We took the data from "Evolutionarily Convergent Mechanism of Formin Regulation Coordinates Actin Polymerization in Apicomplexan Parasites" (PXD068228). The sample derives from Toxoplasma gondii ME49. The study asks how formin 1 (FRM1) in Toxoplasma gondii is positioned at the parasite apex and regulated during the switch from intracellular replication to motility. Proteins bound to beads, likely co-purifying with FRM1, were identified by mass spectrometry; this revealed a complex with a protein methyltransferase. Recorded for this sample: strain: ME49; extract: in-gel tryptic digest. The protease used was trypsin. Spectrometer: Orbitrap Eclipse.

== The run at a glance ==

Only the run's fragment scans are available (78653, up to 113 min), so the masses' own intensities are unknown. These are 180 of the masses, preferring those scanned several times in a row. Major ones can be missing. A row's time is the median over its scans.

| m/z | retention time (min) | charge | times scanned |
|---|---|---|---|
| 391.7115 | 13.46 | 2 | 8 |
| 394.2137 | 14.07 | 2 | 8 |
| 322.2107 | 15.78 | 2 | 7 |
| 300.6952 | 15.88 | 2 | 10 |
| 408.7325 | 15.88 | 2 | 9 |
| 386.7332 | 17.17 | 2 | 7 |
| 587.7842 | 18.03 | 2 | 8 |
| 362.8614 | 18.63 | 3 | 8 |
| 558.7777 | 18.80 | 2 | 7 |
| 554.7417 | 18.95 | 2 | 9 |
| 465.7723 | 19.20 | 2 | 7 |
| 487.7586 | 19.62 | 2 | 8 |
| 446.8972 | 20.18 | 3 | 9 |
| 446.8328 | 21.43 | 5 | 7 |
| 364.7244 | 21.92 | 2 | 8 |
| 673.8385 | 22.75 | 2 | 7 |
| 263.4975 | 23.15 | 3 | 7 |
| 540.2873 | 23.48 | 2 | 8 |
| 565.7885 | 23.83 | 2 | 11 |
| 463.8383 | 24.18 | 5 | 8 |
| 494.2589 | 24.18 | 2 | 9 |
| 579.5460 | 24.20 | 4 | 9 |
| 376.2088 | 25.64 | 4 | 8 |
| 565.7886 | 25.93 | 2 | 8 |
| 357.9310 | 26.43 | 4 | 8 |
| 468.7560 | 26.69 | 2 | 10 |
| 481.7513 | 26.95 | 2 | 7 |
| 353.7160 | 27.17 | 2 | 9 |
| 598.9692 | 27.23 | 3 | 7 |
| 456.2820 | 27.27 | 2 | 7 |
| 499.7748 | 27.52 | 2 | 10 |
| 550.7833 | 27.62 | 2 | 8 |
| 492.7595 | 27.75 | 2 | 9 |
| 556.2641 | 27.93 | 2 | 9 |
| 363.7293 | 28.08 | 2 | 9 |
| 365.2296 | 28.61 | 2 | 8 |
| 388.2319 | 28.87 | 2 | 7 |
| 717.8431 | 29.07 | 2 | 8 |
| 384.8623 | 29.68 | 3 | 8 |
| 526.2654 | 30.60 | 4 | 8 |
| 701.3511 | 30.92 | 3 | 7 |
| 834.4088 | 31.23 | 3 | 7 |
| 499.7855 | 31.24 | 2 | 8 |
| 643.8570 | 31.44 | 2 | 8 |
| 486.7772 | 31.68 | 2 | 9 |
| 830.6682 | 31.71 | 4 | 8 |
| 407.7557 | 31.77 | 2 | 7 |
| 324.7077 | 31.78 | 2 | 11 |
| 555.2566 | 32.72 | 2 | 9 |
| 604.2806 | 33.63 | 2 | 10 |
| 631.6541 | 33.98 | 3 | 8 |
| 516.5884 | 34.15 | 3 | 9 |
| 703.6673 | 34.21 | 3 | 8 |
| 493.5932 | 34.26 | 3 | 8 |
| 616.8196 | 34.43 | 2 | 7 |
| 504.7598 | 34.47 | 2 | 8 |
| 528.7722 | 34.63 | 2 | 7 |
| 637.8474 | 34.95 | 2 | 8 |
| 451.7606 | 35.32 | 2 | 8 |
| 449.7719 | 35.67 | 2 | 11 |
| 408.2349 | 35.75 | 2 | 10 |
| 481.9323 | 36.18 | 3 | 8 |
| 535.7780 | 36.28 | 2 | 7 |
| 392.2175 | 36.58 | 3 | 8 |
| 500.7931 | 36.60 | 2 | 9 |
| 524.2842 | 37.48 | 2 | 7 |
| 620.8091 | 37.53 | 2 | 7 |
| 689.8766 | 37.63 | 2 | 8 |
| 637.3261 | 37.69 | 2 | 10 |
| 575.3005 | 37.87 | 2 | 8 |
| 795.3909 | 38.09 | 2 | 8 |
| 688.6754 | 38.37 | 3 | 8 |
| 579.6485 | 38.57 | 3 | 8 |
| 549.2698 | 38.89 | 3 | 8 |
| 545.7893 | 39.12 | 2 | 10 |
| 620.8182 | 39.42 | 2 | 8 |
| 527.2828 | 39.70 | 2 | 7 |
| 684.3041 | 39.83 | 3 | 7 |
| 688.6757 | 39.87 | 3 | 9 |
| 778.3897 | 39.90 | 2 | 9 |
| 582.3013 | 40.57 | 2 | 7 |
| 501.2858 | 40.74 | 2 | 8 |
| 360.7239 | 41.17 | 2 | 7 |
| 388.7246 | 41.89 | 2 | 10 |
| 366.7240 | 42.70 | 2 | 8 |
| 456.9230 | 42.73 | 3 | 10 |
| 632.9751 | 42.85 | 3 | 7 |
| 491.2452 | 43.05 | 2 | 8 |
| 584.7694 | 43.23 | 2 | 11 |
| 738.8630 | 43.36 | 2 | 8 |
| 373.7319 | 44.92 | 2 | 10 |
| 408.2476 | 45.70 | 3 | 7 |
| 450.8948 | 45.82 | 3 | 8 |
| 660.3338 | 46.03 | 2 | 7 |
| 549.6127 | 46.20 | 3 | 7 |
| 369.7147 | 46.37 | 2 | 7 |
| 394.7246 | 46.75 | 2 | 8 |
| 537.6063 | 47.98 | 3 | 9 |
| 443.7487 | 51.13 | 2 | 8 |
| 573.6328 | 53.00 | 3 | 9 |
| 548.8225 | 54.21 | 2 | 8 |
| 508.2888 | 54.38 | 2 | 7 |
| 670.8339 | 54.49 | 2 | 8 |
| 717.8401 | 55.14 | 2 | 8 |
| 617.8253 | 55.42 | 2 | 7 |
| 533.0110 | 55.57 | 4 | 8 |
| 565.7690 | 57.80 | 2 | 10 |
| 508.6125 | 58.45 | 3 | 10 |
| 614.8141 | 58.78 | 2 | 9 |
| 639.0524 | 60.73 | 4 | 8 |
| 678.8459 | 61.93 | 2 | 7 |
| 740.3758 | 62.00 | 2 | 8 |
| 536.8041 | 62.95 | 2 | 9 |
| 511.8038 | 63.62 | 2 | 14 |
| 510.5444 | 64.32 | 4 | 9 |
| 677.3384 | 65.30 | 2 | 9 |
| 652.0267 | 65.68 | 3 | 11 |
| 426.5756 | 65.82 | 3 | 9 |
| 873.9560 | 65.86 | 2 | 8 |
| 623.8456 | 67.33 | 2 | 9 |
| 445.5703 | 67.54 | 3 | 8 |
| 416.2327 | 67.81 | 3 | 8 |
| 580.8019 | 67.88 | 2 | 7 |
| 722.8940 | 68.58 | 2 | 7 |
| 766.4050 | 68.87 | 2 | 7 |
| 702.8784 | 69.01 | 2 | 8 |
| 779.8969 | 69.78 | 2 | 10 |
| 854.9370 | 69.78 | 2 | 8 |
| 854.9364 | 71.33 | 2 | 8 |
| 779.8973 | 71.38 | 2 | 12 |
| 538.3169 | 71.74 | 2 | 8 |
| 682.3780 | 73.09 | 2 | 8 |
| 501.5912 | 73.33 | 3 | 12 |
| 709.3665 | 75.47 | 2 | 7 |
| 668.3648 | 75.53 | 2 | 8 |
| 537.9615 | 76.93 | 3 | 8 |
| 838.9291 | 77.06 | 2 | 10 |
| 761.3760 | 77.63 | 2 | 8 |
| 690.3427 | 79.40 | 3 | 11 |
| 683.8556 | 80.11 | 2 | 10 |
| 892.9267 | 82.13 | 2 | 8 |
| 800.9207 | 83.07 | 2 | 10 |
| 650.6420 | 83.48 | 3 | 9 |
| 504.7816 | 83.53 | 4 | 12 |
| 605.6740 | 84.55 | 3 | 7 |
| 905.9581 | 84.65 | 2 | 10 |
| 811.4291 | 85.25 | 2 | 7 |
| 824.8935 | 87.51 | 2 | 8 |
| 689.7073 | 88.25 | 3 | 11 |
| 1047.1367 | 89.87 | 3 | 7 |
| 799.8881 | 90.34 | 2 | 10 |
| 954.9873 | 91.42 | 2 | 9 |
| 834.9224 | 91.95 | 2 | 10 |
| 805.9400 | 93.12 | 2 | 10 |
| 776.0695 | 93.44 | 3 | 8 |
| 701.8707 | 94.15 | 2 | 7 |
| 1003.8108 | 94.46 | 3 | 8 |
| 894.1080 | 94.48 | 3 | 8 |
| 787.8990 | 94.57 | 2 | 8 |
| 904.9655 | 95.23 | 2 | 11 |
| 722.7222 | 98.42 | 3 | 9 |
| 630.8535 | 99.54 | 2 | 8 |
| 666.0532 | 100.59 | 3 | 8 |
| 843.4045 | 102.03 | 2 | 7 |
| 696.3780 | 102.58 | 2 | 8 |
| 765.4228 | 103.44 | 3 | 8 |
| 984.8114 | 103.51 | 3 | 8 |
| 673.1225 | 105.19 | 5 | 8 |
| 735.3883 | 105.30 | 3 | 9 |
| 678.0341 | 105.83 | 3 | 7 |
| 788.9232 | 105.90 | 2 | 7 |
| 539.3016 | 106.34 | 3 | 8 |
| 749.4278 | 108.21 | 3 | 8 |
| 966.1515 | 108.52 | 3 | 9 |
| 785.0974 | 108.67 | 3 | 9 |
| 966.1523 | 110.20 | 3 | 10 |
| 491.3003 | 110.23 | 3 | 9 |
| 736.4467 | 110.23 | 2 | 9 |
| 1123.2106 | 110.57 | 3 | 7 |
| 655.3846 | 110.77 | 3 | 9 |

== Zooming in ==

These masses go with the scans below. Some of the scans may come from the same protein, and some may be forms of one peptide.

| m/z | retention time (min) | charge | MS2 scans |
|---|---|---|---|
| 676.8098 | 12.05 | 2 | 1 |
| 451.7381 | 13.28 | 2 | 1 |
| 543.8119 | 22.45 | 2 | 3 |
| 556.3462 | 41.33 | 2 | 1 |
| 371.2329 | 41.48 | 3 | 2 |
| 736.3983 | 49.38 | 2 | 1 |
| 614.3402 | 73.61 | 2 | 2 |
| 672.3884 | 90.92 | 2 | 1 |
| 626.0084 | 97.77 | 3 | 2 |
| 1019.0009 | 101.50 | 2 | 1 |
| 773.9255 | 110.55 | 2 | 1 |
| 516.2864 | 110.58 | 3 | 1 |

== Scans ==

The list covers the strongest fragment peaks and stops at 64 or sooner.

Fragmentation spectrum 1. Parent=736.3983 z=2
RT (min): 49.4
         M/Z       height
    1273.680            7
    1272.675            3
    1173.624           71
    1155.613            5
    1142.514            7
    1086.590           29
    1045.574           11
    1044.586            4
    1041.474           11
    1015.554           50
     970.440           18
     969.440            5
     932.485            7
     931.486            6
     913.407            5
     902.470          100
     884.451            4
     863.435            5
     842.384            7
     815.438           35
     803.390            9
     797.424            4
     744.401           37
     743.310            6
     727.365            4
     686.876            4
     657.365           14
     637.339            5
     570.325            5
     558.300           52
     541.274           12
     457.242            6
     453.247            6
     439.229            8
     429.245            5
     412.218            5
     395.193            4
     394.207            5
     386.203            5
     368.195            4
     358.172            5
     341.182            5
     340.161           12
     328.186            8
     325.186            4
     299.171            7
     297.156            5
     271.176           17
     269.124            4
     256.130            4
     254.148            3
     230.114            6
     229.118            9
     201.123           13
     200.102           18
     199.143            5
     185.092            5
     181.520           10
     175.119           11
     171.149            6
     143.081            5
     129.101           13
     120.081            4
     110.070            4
Potential peptides: {"AAGVSALSASVPSAQR": "very high, 99%"}
Fragment annotation:
902.470  y9
1173.624  y12
558.300  y5
1015.554  y10
744.401  y7
1086.590  y11
200.102  b3
271.176  a4
201.123  internal-LS
541.274  y5-NH3
175.119  y1
439.229  b6-H2O
299.171  b4
457.242  b6
1155.613  y12-H2O
386.203  b5
429.245  a6
143.081  b2
185.092  internal-PS
570.325  b7
368.195  b5-H2O
884.451  y9-H2O
256.130  internal-PSA

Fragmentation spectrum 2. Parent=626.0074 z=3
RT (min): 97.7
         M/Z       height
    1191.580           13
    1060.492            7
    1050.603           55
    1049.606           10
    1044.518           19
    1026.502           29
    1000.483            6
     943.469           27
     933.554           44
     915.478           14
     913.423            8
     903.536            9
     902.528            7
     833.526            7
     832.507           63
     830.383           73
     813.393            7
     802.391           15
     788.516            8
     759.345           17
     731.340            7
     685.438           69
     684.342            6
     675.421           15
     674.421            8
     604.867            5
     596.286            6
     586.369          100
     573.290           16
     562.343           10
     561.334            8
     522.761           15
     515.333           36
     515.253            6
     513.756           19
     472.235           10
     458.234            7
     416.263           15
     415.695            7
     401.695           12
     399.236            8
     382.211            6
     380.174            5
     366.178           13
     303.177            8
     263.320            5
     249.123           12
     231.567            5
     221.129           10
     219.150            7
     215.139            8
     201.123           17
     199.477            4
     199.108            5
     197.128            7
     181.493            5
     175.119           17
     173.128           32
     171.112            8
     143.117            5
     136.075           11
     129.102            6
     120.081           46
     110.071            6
Potential peptides: {"GGERDPFALTFVAVLQR": "very high, 99%"}
Fragment annotation:
586.369  y5
830.383  b8
685.438  y6
832.507  y7
120.081  immonium F
933.554  y8
515.333  y4
1026.502  b10-H2O
943.469  b9
513.756  b10-H2O²⁺
1044.518  b10
175.119  y1
759.345  b7
522.761  b10²⁺
802.391  a8
416.263  y3
1191.580  b11
249.123  internal-TF
221.129  internal-TF-CO
472.235  b9²⁺
215.139  internal-LT
171.112  internal-VA
303.177  y2
399.236  y3-NH3
197.128  internal-LT-H2O
415.695  b8²⁺
380.174  b7²⁺
143.117  internal-VA-CO

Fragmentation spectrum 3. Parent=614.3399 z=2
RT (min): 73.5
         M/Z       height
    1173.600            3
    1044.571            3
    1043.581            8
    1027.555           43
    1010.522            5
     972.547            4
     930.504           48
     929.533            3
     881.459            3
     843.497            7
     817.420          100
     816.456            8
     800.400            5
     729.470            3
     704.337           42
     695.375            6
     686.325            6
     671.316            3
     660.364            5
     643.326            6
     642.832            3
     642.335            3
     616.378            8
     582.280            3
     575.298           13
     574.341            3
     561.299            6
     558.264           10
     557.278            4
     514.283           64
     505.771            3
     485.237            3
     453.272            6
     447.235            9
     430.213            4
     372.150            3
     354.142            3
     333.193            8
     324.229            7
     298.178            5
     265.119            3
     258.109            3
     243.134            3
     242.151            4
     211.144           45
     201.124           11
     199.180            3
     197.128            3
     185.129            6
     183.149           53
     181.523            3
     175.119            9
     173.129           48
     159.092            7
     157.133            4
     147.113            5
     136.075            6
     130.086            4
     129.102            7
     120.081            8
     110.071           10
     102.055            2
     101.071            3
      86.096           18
Potential peptides: {"SLPLIEQNWK": "very high, 99%"}
Fragment annotation:
817.420  y6
514.283  y8²⁺
183.149  internal-LP-CO
930.504  y7
173.129  a2
211.144  internal-LP
1027.555  y8
704.337  y5
86.096  immonium L/I
575.298  y4
201.124  b2
558.264  y4-NH3
447.235  y3
333.193  y2
129.102  y1-H2O
159.092  immonium W
324.229  internal-LPL
453.272  internal-PLIE
695.375  internal-PLIEQN
686.325  y5-H2O
147.113  y1
1010.522  y8-NH3
800.400  y6-NH3
298.178  b3
130.086  y1-NH3
430.213  y3-NH3
354.142  internal-EQN-H2O
505.771  y8-NH3²⁺
485.237  internal-IEQN
101.071  immonium Q
258.109  internal-EQ
372.150  internal-EQN
243.134  internal-IE
102.055  immonium E

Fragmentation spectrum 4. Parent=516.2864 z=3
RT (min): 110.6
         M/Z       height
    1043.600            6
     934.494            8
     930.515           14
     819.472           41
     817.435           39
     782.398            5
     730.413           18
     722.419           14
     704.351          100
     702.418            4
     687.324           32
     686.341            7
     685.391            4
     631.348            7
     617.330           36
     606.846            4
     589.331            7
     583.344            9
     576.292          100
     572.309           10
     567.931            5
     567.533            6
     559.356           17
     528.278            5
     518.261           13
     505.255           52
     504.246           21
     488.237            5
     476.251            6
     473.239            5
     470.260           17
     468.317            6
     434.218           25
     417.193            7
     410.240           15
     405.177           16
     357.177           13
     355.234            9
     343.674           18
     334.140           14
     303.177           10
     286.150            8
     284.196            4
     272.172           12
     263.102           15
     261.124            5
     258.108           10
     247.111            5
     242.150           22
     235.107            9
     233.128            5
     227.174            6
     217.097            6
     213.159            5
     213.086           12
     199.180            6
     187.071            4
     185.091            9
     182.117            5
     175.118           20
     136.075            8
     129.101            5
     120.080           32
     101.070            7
Potential peptides: {"FDAAVLLLQAAMQR": "very high, 99%"}
Fragment annotation:
704.351  y6
576.292  y5
505.255  y4
817.435  y7
617.330  b6
120.080  immonium F
687.324  y6-NH3
434.218  y3
242.150  internal-LQ
504.246  b5
175.118  y1
730.413  b7
405.177  b4
263.102  b2
930.515  y8
334.140  b3
357.177  internal-DAAV
258.108  internal-DAA
303.177  y2
235.107  a2
355.234  internal-LLQ
286.150  y2-NH3
589.331  a6
101.070  immonium Q
417.193  y3-NH3
227.174  internal-LL
199.180  internal-LL-CO
476.251  a5
468.317  internal-LLLQ
1043.600  y9
213.159  internal-VL
284.196  internal-AVL
702.418  a7
187.071  internal-DA

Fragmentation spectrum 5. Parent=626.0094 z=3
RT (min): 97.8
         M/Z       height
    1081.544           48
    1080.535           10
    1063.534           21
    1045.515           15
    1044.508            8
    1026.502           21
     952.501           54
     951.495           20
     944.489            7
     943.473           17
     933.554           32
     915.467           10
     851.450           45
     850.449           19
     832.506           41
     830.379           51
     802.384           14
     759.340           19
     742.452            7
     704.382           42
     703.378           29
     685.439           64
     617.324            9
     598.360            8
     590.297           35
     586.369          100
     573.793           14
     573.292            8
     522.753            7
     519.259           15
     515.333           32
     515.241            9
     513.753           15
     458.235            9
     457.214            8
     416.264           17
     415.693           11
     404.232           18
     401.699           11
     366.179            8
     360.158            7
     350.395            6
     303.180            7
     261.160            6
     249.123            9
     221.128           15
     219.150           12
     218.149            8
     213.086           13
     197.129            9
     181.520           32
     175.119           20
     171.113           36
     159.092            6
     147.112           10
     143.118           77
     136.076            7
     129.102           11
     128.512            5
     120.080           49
The same precursor as scan 2 and at about the same time. Recurring here: that scan's y1, y2, y3, y4, y5, y6, y7 and y8.
Potential peptides: {"GGERDPFALTFVAVLQR": "very high, 99%"}
Fragment annotation:
586.369  y5
143.118  internal-VA-CO
685.439  y6
830.379  b8
120.080  immonium F
851.450  b16²⁺
832.506  y7
171.113  internal-VA
515.333  y4
933.554  y8
1026.502  b10-H2O
175.119  y1
759.340  b7
416.264  y3
943.473  b9
513.753  b10-H2O²⁺
221.128  internal-TF-CO
802.384  a8
213.086  internal-DP
415.693  b8²⁺
915.467  a9
249.123  internal-TF
1044.508  b10
360.158  internal-DPF
303.180  y2
522.753  b10²⁺

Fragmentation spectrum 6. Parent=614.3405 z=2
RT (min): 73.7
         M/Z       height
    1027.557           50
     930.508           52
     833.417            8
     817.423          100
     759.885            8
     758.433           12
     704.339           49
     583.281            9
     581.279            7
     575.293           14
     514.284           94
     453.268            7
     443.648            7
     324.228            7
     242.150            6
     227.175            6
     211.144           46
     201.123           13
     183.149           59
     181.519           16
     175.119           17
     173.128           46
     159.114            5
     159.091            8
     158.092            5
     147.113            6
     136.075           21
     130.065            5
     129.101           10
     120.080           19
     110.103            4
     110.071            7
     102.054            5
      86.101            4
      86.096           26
The same precursor as scan 3 and at about the same time. The peaks in common include that scan's b2, y1, y4, y5, y6, y7, y8 and y8²⁺.
Potential peptides: {"SLPLIEQNWK": "very high, 99%"}
Fragment annotation:
817.423  y6
514.284  y8²⁺
183.149  internal-LP-CO
930.508  y7
1027.557  y8
704.339  y5
211.144  internal-LP
173.128  a2
86.096  immonium L/I
575.293  y4
201.123  b2
129.101  y1-H2O
159.091  immonium W
453.268  internal-PLIE
324.228  internal-LPL
147.113  y1
227.175  internal-LI
102.054  immonium E

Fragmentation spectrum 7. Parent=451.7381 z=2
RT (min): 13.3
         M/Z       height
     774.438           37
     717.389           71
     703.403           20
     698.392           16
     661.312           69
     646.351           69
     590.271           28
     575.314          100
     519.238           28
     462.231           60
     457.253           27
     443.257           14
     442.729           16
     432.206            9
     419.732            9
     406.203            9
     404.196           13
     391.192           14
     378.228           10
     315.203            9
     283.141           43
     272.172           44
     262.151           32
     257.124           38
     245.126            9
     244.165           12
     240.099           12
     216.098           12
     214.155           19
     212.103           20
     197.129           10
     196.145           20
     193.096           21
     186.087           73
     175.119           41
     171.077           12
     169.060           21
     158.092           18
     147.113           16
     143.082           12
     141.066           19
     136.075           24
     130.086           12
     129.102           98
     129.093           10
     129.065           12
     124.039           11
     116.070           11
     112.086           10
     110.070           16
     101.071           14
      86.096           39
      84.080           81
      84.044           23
Potential peptides: {"ANAALAESR": "very high, 99%"}
Fragment annotation:
575.314  y5
186.087  b2
717.389  y7
646.351  y6
462.231  y4
175.119  y1
86.096  immonium L/I
257.124  b3
262.151  y2
84.044  immonium E-H2O
169.060  b2-NH3
158.092  a2
442.729  parent-H2O²⁺
391.192  y3
143.082  internal-AA
240.099  b3-NH3
112.086  immonium R-NH3
245.126  y2-NH3

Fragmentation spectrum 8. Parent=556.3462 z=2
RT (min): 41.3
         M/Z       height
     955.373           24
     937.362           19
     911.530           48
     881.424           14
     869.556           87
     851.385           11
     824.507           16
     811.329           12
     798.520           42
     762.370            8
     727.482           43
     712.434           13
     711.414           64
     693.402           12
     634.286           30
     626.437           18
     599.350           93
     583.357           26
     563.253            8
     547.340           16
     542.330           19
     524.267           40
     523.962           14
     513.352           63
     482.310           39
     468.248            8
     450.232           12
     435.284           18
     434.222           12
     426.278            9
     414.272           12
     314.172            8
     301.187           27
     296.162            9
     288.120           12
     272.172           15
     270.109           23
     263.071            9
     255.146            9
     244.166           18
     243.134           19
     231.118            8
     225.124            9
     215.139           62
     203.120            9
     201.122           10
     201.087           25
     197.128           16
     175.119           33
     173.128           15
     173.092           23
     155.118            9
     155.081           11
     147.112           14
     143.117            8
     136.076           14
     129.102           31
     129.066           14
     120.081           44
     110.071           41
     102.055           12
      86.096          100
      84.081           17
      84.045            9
Potential peptides: {"EIAATLPLKR": "very high, 99%"}
Fragment annotation:
86.096  immonium L/I
599.350  b6
869.556  y8
513.352  y4
215.139  a2
727.482  y6
798.520  y7
175.119  y1
173.092  internal-AT
243.134  b2
435.284  y8²⁺
626.437  y5
84.081  immonium K-NH3
547.340  parent-H2O²⁺
102.055  a1
155.081  internal-AT-H2O
84.045  immonium E-H2O
426.278  y8-H2O²⁺
296.162  b3-H2O
225.124  b2-H2O
314.172  b3
468.248  b5-H2O
Probably mixed in: AESIQTPLPR, charge 2, m/z 556.31; its peaks: b2 201.087, y2 272.172, b3 288.120, y4 482.310, y5 583.357, y6 711.414, y8 911.530

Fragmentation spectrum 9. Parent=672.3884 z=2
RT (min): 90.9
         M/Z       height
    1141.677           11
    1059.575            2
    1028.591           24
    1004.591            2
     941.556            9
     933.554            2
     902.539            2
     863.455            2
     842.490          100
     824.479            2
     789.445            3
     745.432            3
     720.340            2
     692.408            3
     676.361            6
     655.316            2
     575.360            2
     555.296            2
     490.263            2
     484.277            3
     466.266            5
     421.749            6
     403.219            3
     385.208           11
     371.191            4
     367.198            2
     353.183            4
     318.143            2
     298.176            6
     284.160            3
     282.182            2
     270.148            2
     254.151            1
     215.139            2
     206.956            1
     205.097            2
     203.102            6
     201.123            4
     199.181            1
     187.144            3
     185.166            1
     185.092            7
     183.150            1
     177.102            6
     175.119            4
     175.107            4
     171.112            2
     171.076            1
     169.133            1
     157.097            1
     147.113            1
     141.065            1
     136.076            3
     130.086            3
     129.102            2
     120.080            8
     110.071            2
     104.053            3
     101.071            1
Potential peptides: {"TTLSVPSAWLLR": "very high, 99%"}
Fragment annotation:
842.490  y7
1028.591  y9
385.208  b4-H2O
1141.677  y10
941.556  y8
185.092  b2-H2O
298.176  b3-H2O
203.102  b2
421.749  y7²⁺
201.123  internal-LS
175.107  a2
371.191  internal-SVPS
175.119  y1
745.432  y6
187.144  internal-TL-CO
403.219  b4
284.160  internal-SVP
484.277  b5-H2O
215.139  internal-TL
555.296  internal-PSAWL
824.479  y7-H2O

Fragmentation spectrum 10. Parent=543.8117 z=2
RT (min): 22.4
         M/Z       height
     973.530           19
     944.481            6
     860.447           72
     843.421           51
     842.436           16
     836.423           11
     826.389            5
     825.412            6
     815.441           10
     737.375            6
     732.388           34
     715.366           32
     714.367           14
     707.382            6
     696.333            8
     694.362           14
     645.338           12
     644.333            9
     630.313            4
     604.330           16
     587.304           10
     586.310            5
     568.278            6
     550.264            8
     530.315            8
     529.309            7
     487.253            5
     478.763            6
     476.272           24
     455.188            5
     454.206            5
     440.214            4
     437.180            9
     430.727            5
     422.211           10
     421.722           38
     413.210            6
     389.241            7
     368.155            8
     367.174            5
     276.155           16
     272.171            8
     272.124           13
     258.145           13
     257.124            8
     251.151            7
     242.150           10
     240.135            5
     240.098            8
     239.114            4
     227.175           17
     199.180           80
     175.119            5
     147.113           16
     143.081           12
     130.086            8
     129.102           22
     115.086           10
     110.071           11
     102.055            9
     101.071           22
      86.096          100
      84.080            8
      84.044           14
Potential peptides: {"LLQQQSIEK": "very high, 99%"}
Fragment annotation:
86.096  immonium L/I
199.180  a2
860.447  y7
843.421  y7-NH3
421.722  y7-H2O²⁺
732.388  y6
715.366  y6-NH3
476.272  y4
129.102  y1-H2O
101.071  immonium Q
973.530  y8
227.175  b2
276.155  y2
147.113  y1
604.330  y5
842.436  y7-H2O
84.044  immonium E-H2O
258.145  y2-H2O
587.304  y5-NH3
242.150  internal-LQ
422.211  y7-NH3²⁺
102.055  immonium E
257.124  internal-QQ
84.080  immonium K-NH3
130.086  y1-NH3
389.241  y3
430.727  y7²⁺

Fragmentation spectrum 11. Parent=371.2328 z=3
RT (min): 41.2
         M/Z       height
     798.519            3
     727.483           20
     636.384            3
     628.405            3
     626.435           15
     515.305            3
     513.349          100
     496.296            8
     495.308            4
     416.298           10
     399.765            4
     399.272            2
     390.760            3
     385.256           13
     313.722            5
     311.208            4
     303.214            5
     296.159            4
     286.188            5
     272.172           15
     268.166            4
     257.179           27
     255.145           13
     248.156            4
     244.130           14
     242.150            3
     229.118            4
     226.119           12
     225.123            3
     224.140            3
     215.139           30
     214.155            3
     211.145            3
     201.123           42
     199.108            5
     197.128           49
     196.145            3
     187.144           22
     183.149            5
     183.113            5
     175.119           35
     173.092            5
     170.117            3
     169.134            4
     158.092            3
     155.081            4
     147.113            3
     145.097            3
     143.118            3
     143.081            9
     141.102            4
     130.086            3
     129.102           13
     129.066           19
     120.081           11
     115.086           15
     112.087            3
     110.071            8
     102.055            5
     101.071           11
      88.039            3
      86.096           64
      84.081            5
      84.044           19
The same neutral mass as scan 8, in a different charge state and at about the same time. Recurring here: scan 8's y1, y4, y5, y6 and y7.
Potential peptides: {"EIAATLPLKR": "very high, 99%"}
Fragment annotation:
513.349  y4
86.096  immonium L/I
175.119  y1
215.139  a2
257.179  y4²⁺
727.483  y6
84.044  immonium E-H2O
115.086  internal-AA-CO
626.435  y5
244.130  internal-AAT
226.119  internal-AAT-H2O
416.298  y3
143.081  internal-AA
173.092  internal-AT
313.722  y5²⁺
84.081  immonium K-NH3
303.214  y2
286.188  y2-NH3
183.149  internal-LP-CO
102.055  a1
399.765  y7²⁺
155.081  internal-AT-H2O
296.159  b3-H2O
390.760  y7-H2O²⁺
798.519  y7
225.123  b2-H2O
158.092  y1-NH3
211.145  internal-LP
145.097  internal-AT-CO
112.087  immonium R-NH3
399.272  y3-NH3

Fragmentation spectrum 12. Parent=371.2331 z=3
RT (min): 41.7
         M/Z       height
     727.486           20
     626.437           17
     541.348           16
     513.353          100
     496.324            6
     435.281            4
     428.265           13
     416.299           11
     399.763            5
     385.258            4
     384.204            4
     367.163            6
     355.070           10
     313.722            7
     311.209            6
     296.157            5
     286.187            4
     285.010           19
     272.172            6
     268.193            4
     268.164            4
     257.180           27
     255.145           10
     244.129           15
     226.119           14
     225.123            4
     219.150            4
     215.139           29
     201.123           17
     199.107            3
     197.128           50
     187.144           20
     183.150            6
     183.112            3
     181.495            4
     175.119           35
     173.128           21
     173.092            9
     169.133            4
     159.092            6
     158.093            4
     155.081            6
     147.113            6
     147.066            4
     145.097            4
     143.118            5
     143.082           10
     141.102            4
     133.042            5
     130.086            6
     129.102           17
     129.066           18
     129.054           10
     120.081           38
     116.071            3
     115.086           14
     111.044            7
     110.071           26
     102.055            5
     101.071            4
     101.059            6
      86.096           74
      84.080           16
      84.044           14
Same neutral mass as scan 8, in a different charge state and at about the same time. The peaks in common include scan 8's y1, y4, y5, y6 and y8²⁺.
Potential peptides: {"EIAATLPLKR": "very high, 99%"}
Fragment annotation:
513.353  y4
86.096  immonium L/I
175.119  y1
215.139  a2
257.180  y4²⁺
727.486  y6
626.437  y5
84.080  immonium K-NH3
244.129  internal-AAT
84.044  immonium E-H2O
226.119  internal-AAT-H2O
115.086  internal-AA-CO
416.299  y3
143.082  internal-AA
173.092  internal-AT
313.722  y5²⁺
155.081  internal-AT-H2O
496.324  y4-NH3
102.055  a1
399.763  y7²⁺
286.187  y2-NH3
435.281  y8²⁺
145.097  internal-AT-CO
225.123  b2-H2O
158.093  y1-NH3

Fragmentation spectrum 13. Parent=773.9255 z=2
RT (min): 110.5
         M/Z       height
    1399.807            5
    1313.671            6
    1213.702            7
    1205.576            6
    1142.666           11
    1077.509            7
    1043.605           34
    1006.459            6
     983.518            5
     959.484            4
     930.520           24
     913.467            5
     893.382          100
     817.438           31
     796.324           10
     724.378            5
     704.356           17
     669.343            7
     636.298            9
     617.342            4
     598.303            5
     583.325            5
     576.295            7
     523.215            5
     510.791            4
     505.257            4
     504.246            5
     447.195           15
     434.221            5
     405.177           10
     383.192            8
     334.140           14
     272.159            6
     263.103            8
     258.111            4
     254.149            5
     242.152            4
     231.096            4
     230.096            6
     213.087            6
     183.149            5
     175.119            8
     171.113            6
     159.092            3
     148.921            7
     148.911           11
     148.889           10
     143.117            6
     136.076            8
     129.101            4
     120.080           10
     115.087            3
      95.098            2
Same neutral mass as scan 4, in a different charge state and at about the same time. Recurring here: scan 4's y1, y3, y4, y5, y6, y7, y8 and y9.
Potential peptides: {"FDAAVLLLQAAMQR": "very high, 99%"}
Fragment annotation:
1043.605  y9
817.438  y7
930.520  y8
704.356  y6
334.140  b3
1142.666  y10
120.080  immonium F
405.177  b4
263.103  b2
175.119  y1
576.295  y5
1213.702  y11
504.246  b5
434.221  y3
258.111  internal-DAA
505.257  y4
242.152  internal-AAV

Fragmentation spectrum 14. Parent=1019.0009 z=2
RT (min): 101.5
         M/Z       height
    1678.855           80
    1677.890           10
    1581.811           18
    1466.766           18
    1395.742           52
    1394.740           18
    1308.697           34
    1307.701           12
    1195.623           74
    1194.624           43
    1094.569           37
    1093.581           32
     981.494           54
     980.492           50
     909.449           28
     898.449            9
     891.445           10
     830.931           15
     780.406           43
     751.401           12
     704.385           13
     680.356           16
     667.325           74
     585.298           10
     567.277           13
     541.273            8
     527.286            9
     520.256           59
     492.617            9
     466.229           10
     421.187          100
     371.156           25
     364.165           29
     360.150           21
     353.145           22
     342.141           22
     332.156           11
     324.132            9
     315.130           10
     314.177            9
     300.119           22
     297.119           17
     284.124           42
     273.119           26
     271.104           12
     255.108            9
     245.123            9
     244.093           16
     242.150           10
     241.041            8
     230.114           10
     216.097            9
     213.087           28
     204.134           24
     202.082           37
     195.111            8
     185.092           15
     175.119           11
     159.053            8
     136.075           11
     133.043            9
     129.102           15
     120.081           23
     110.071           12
Potential peptides: {"SGGASPDASLTLAEIFVGC[Carbamidomethyl]GK": "very high, 99%"}
Fragment annotation:
421.187  y4
667.325  y6
520.256  y5
981.494  y9 13C
980.492  y9
780.406  y7
1194.624  y11
284.124  internal-PDA
202.082  b3
1093.581  y10
364.165  y3
213.087  internal-PD
909.449  y8
273.119  b4
371.156  internal-ASPD
204.134  y2
120.081  immonium F
342.141  b5-H2O
300.119  internal-SPD
360.150  b5
1394.740  y13
185.092  internal-SP
129.102  y1-H2O
830.931  y16-NH3²⁺
1307.701  y12
332.156  a5
891.445  y8-H2O
216.097  internal-GAS
255.108  b4-H2O
245.123  a4
133.043  immonium C(cam)

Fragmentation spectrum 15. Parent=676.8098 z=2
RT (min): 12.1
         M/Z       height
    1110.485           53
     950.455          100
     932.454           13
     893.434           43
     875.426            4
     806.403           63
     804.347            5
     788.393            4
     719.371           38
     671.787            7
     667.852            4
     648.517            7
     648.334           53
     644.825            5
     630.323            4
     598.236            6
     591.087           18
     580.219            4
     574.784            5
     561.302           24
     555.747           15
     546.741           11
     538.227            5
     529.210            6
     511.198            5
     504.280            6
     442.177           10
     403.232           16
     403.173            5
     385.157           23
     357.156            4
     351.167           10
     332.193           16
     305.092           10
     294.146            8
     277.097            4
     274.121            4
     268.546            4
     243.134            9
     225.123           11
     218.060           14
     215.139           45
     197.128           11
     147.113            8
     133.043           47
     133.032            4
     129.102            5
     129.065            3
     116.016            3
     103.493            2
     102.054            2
Potential peptides: {"ELC[Carbamidomethyl]GSSASGTAGQK": "very high, 99%"}
Fragment annotation:
950.455  y11
806.403  y9
1110.485  y12
648.334  y7
133.043  immonium C(cam)
215.139  a2
893.434  y10
719.371  y8
561.302  y6
385.157  b3-H2O
403.232  y4
332.193  y3
555.747  y12²⁺
218.060  internal-C[Carbamidomethyl]G
932.454  y11-H2O
546.741  y12-H2O²⁺
225.123  b2-H2O
305.092  internal-C[Carbamidomethyl]GS
442.177  b4-H2O
243.134  b2
147.113  y1
504.280  y5
529.210  b5-H2O
129.102  y1-H2O
875.426  y10-H2O
274.121  internal-LC[Carbamidomethyl]
788.393  y9-H2O
630.323  y7-H2O
129.065  internal-AG
102.054  a1

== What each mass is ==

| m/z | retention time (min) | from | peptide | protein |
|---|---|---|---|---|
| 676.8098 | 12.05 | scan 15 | ELC[Carbamidomethyl]GSSASGTAGQK | Tetratricopeptide repeat-containing protein (A0A125YQ18) |
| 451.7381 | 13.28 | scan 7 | ANAALAESR | Tetratricopeptide repeat-containing protein (A0A125YQ18) |
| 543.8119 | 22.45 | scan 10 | LLQQQSIEK | Tetratricopeptide repeat-containing protein (A0A125YQ18) |
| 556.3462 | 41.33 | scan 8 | EIAATLPLKR | Tetratricopeptide repeat-containing protein (A0A125YQ18) |
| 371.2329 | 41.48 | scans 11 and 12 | EIAATLPLKR | Tetratricopeptide repeat-containing protein (A0A125YQ18) |
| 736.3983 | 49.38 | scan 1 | AAGVSALSASVPSAQR | Tetratricopeptide repeat-containing protein (A0A125YQ18) |
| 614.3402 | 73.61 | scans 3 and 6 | SLPLIEQNWK | Tetratricopeptide repeat-containing protein (A0A125YQ18) |
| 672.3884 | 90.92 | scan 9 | TTLSVPSAWLLR | Tetratricopeptide repeat-containing protein (A0A125YQ18) |
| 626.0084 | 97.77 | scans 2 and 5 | GGERDPFALTFVAVLQR | Tetratricopeptide repeat-containing protein (A0A125YQ18) |
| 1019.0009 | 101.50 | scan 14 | SGGASPDASLTLAEIFVGC[Carbamidomethyl]GK | Tetratricopeptide repeat-containing protein (A0A125YQ18) |
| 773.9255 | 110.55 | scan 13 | FDAAVLLLQAAMQR | Tetratricopeptide repeat-containing protein (A0A125YQ18) |
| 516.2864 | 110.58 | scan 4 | FDAAVLLLQAAMQR | Tetratricopeptide repeat-containing protein (A0A125YQ18) |

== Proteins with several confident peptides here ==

- Scans 1, 2, 3, 4, 5, 6, 7, 8, 9, 10, 11, 12, 13, 14 and 15: 10 peptides of Tetratricopeptide repeat-containing protein (TGME49_255340, A0A125YQ18). These scans cover residues 914-927, 931-942, 964-1000, 1018-1034, 1040-1057, 1178-1191, 1319-1328 and 1379-1388 of its 1697 residues.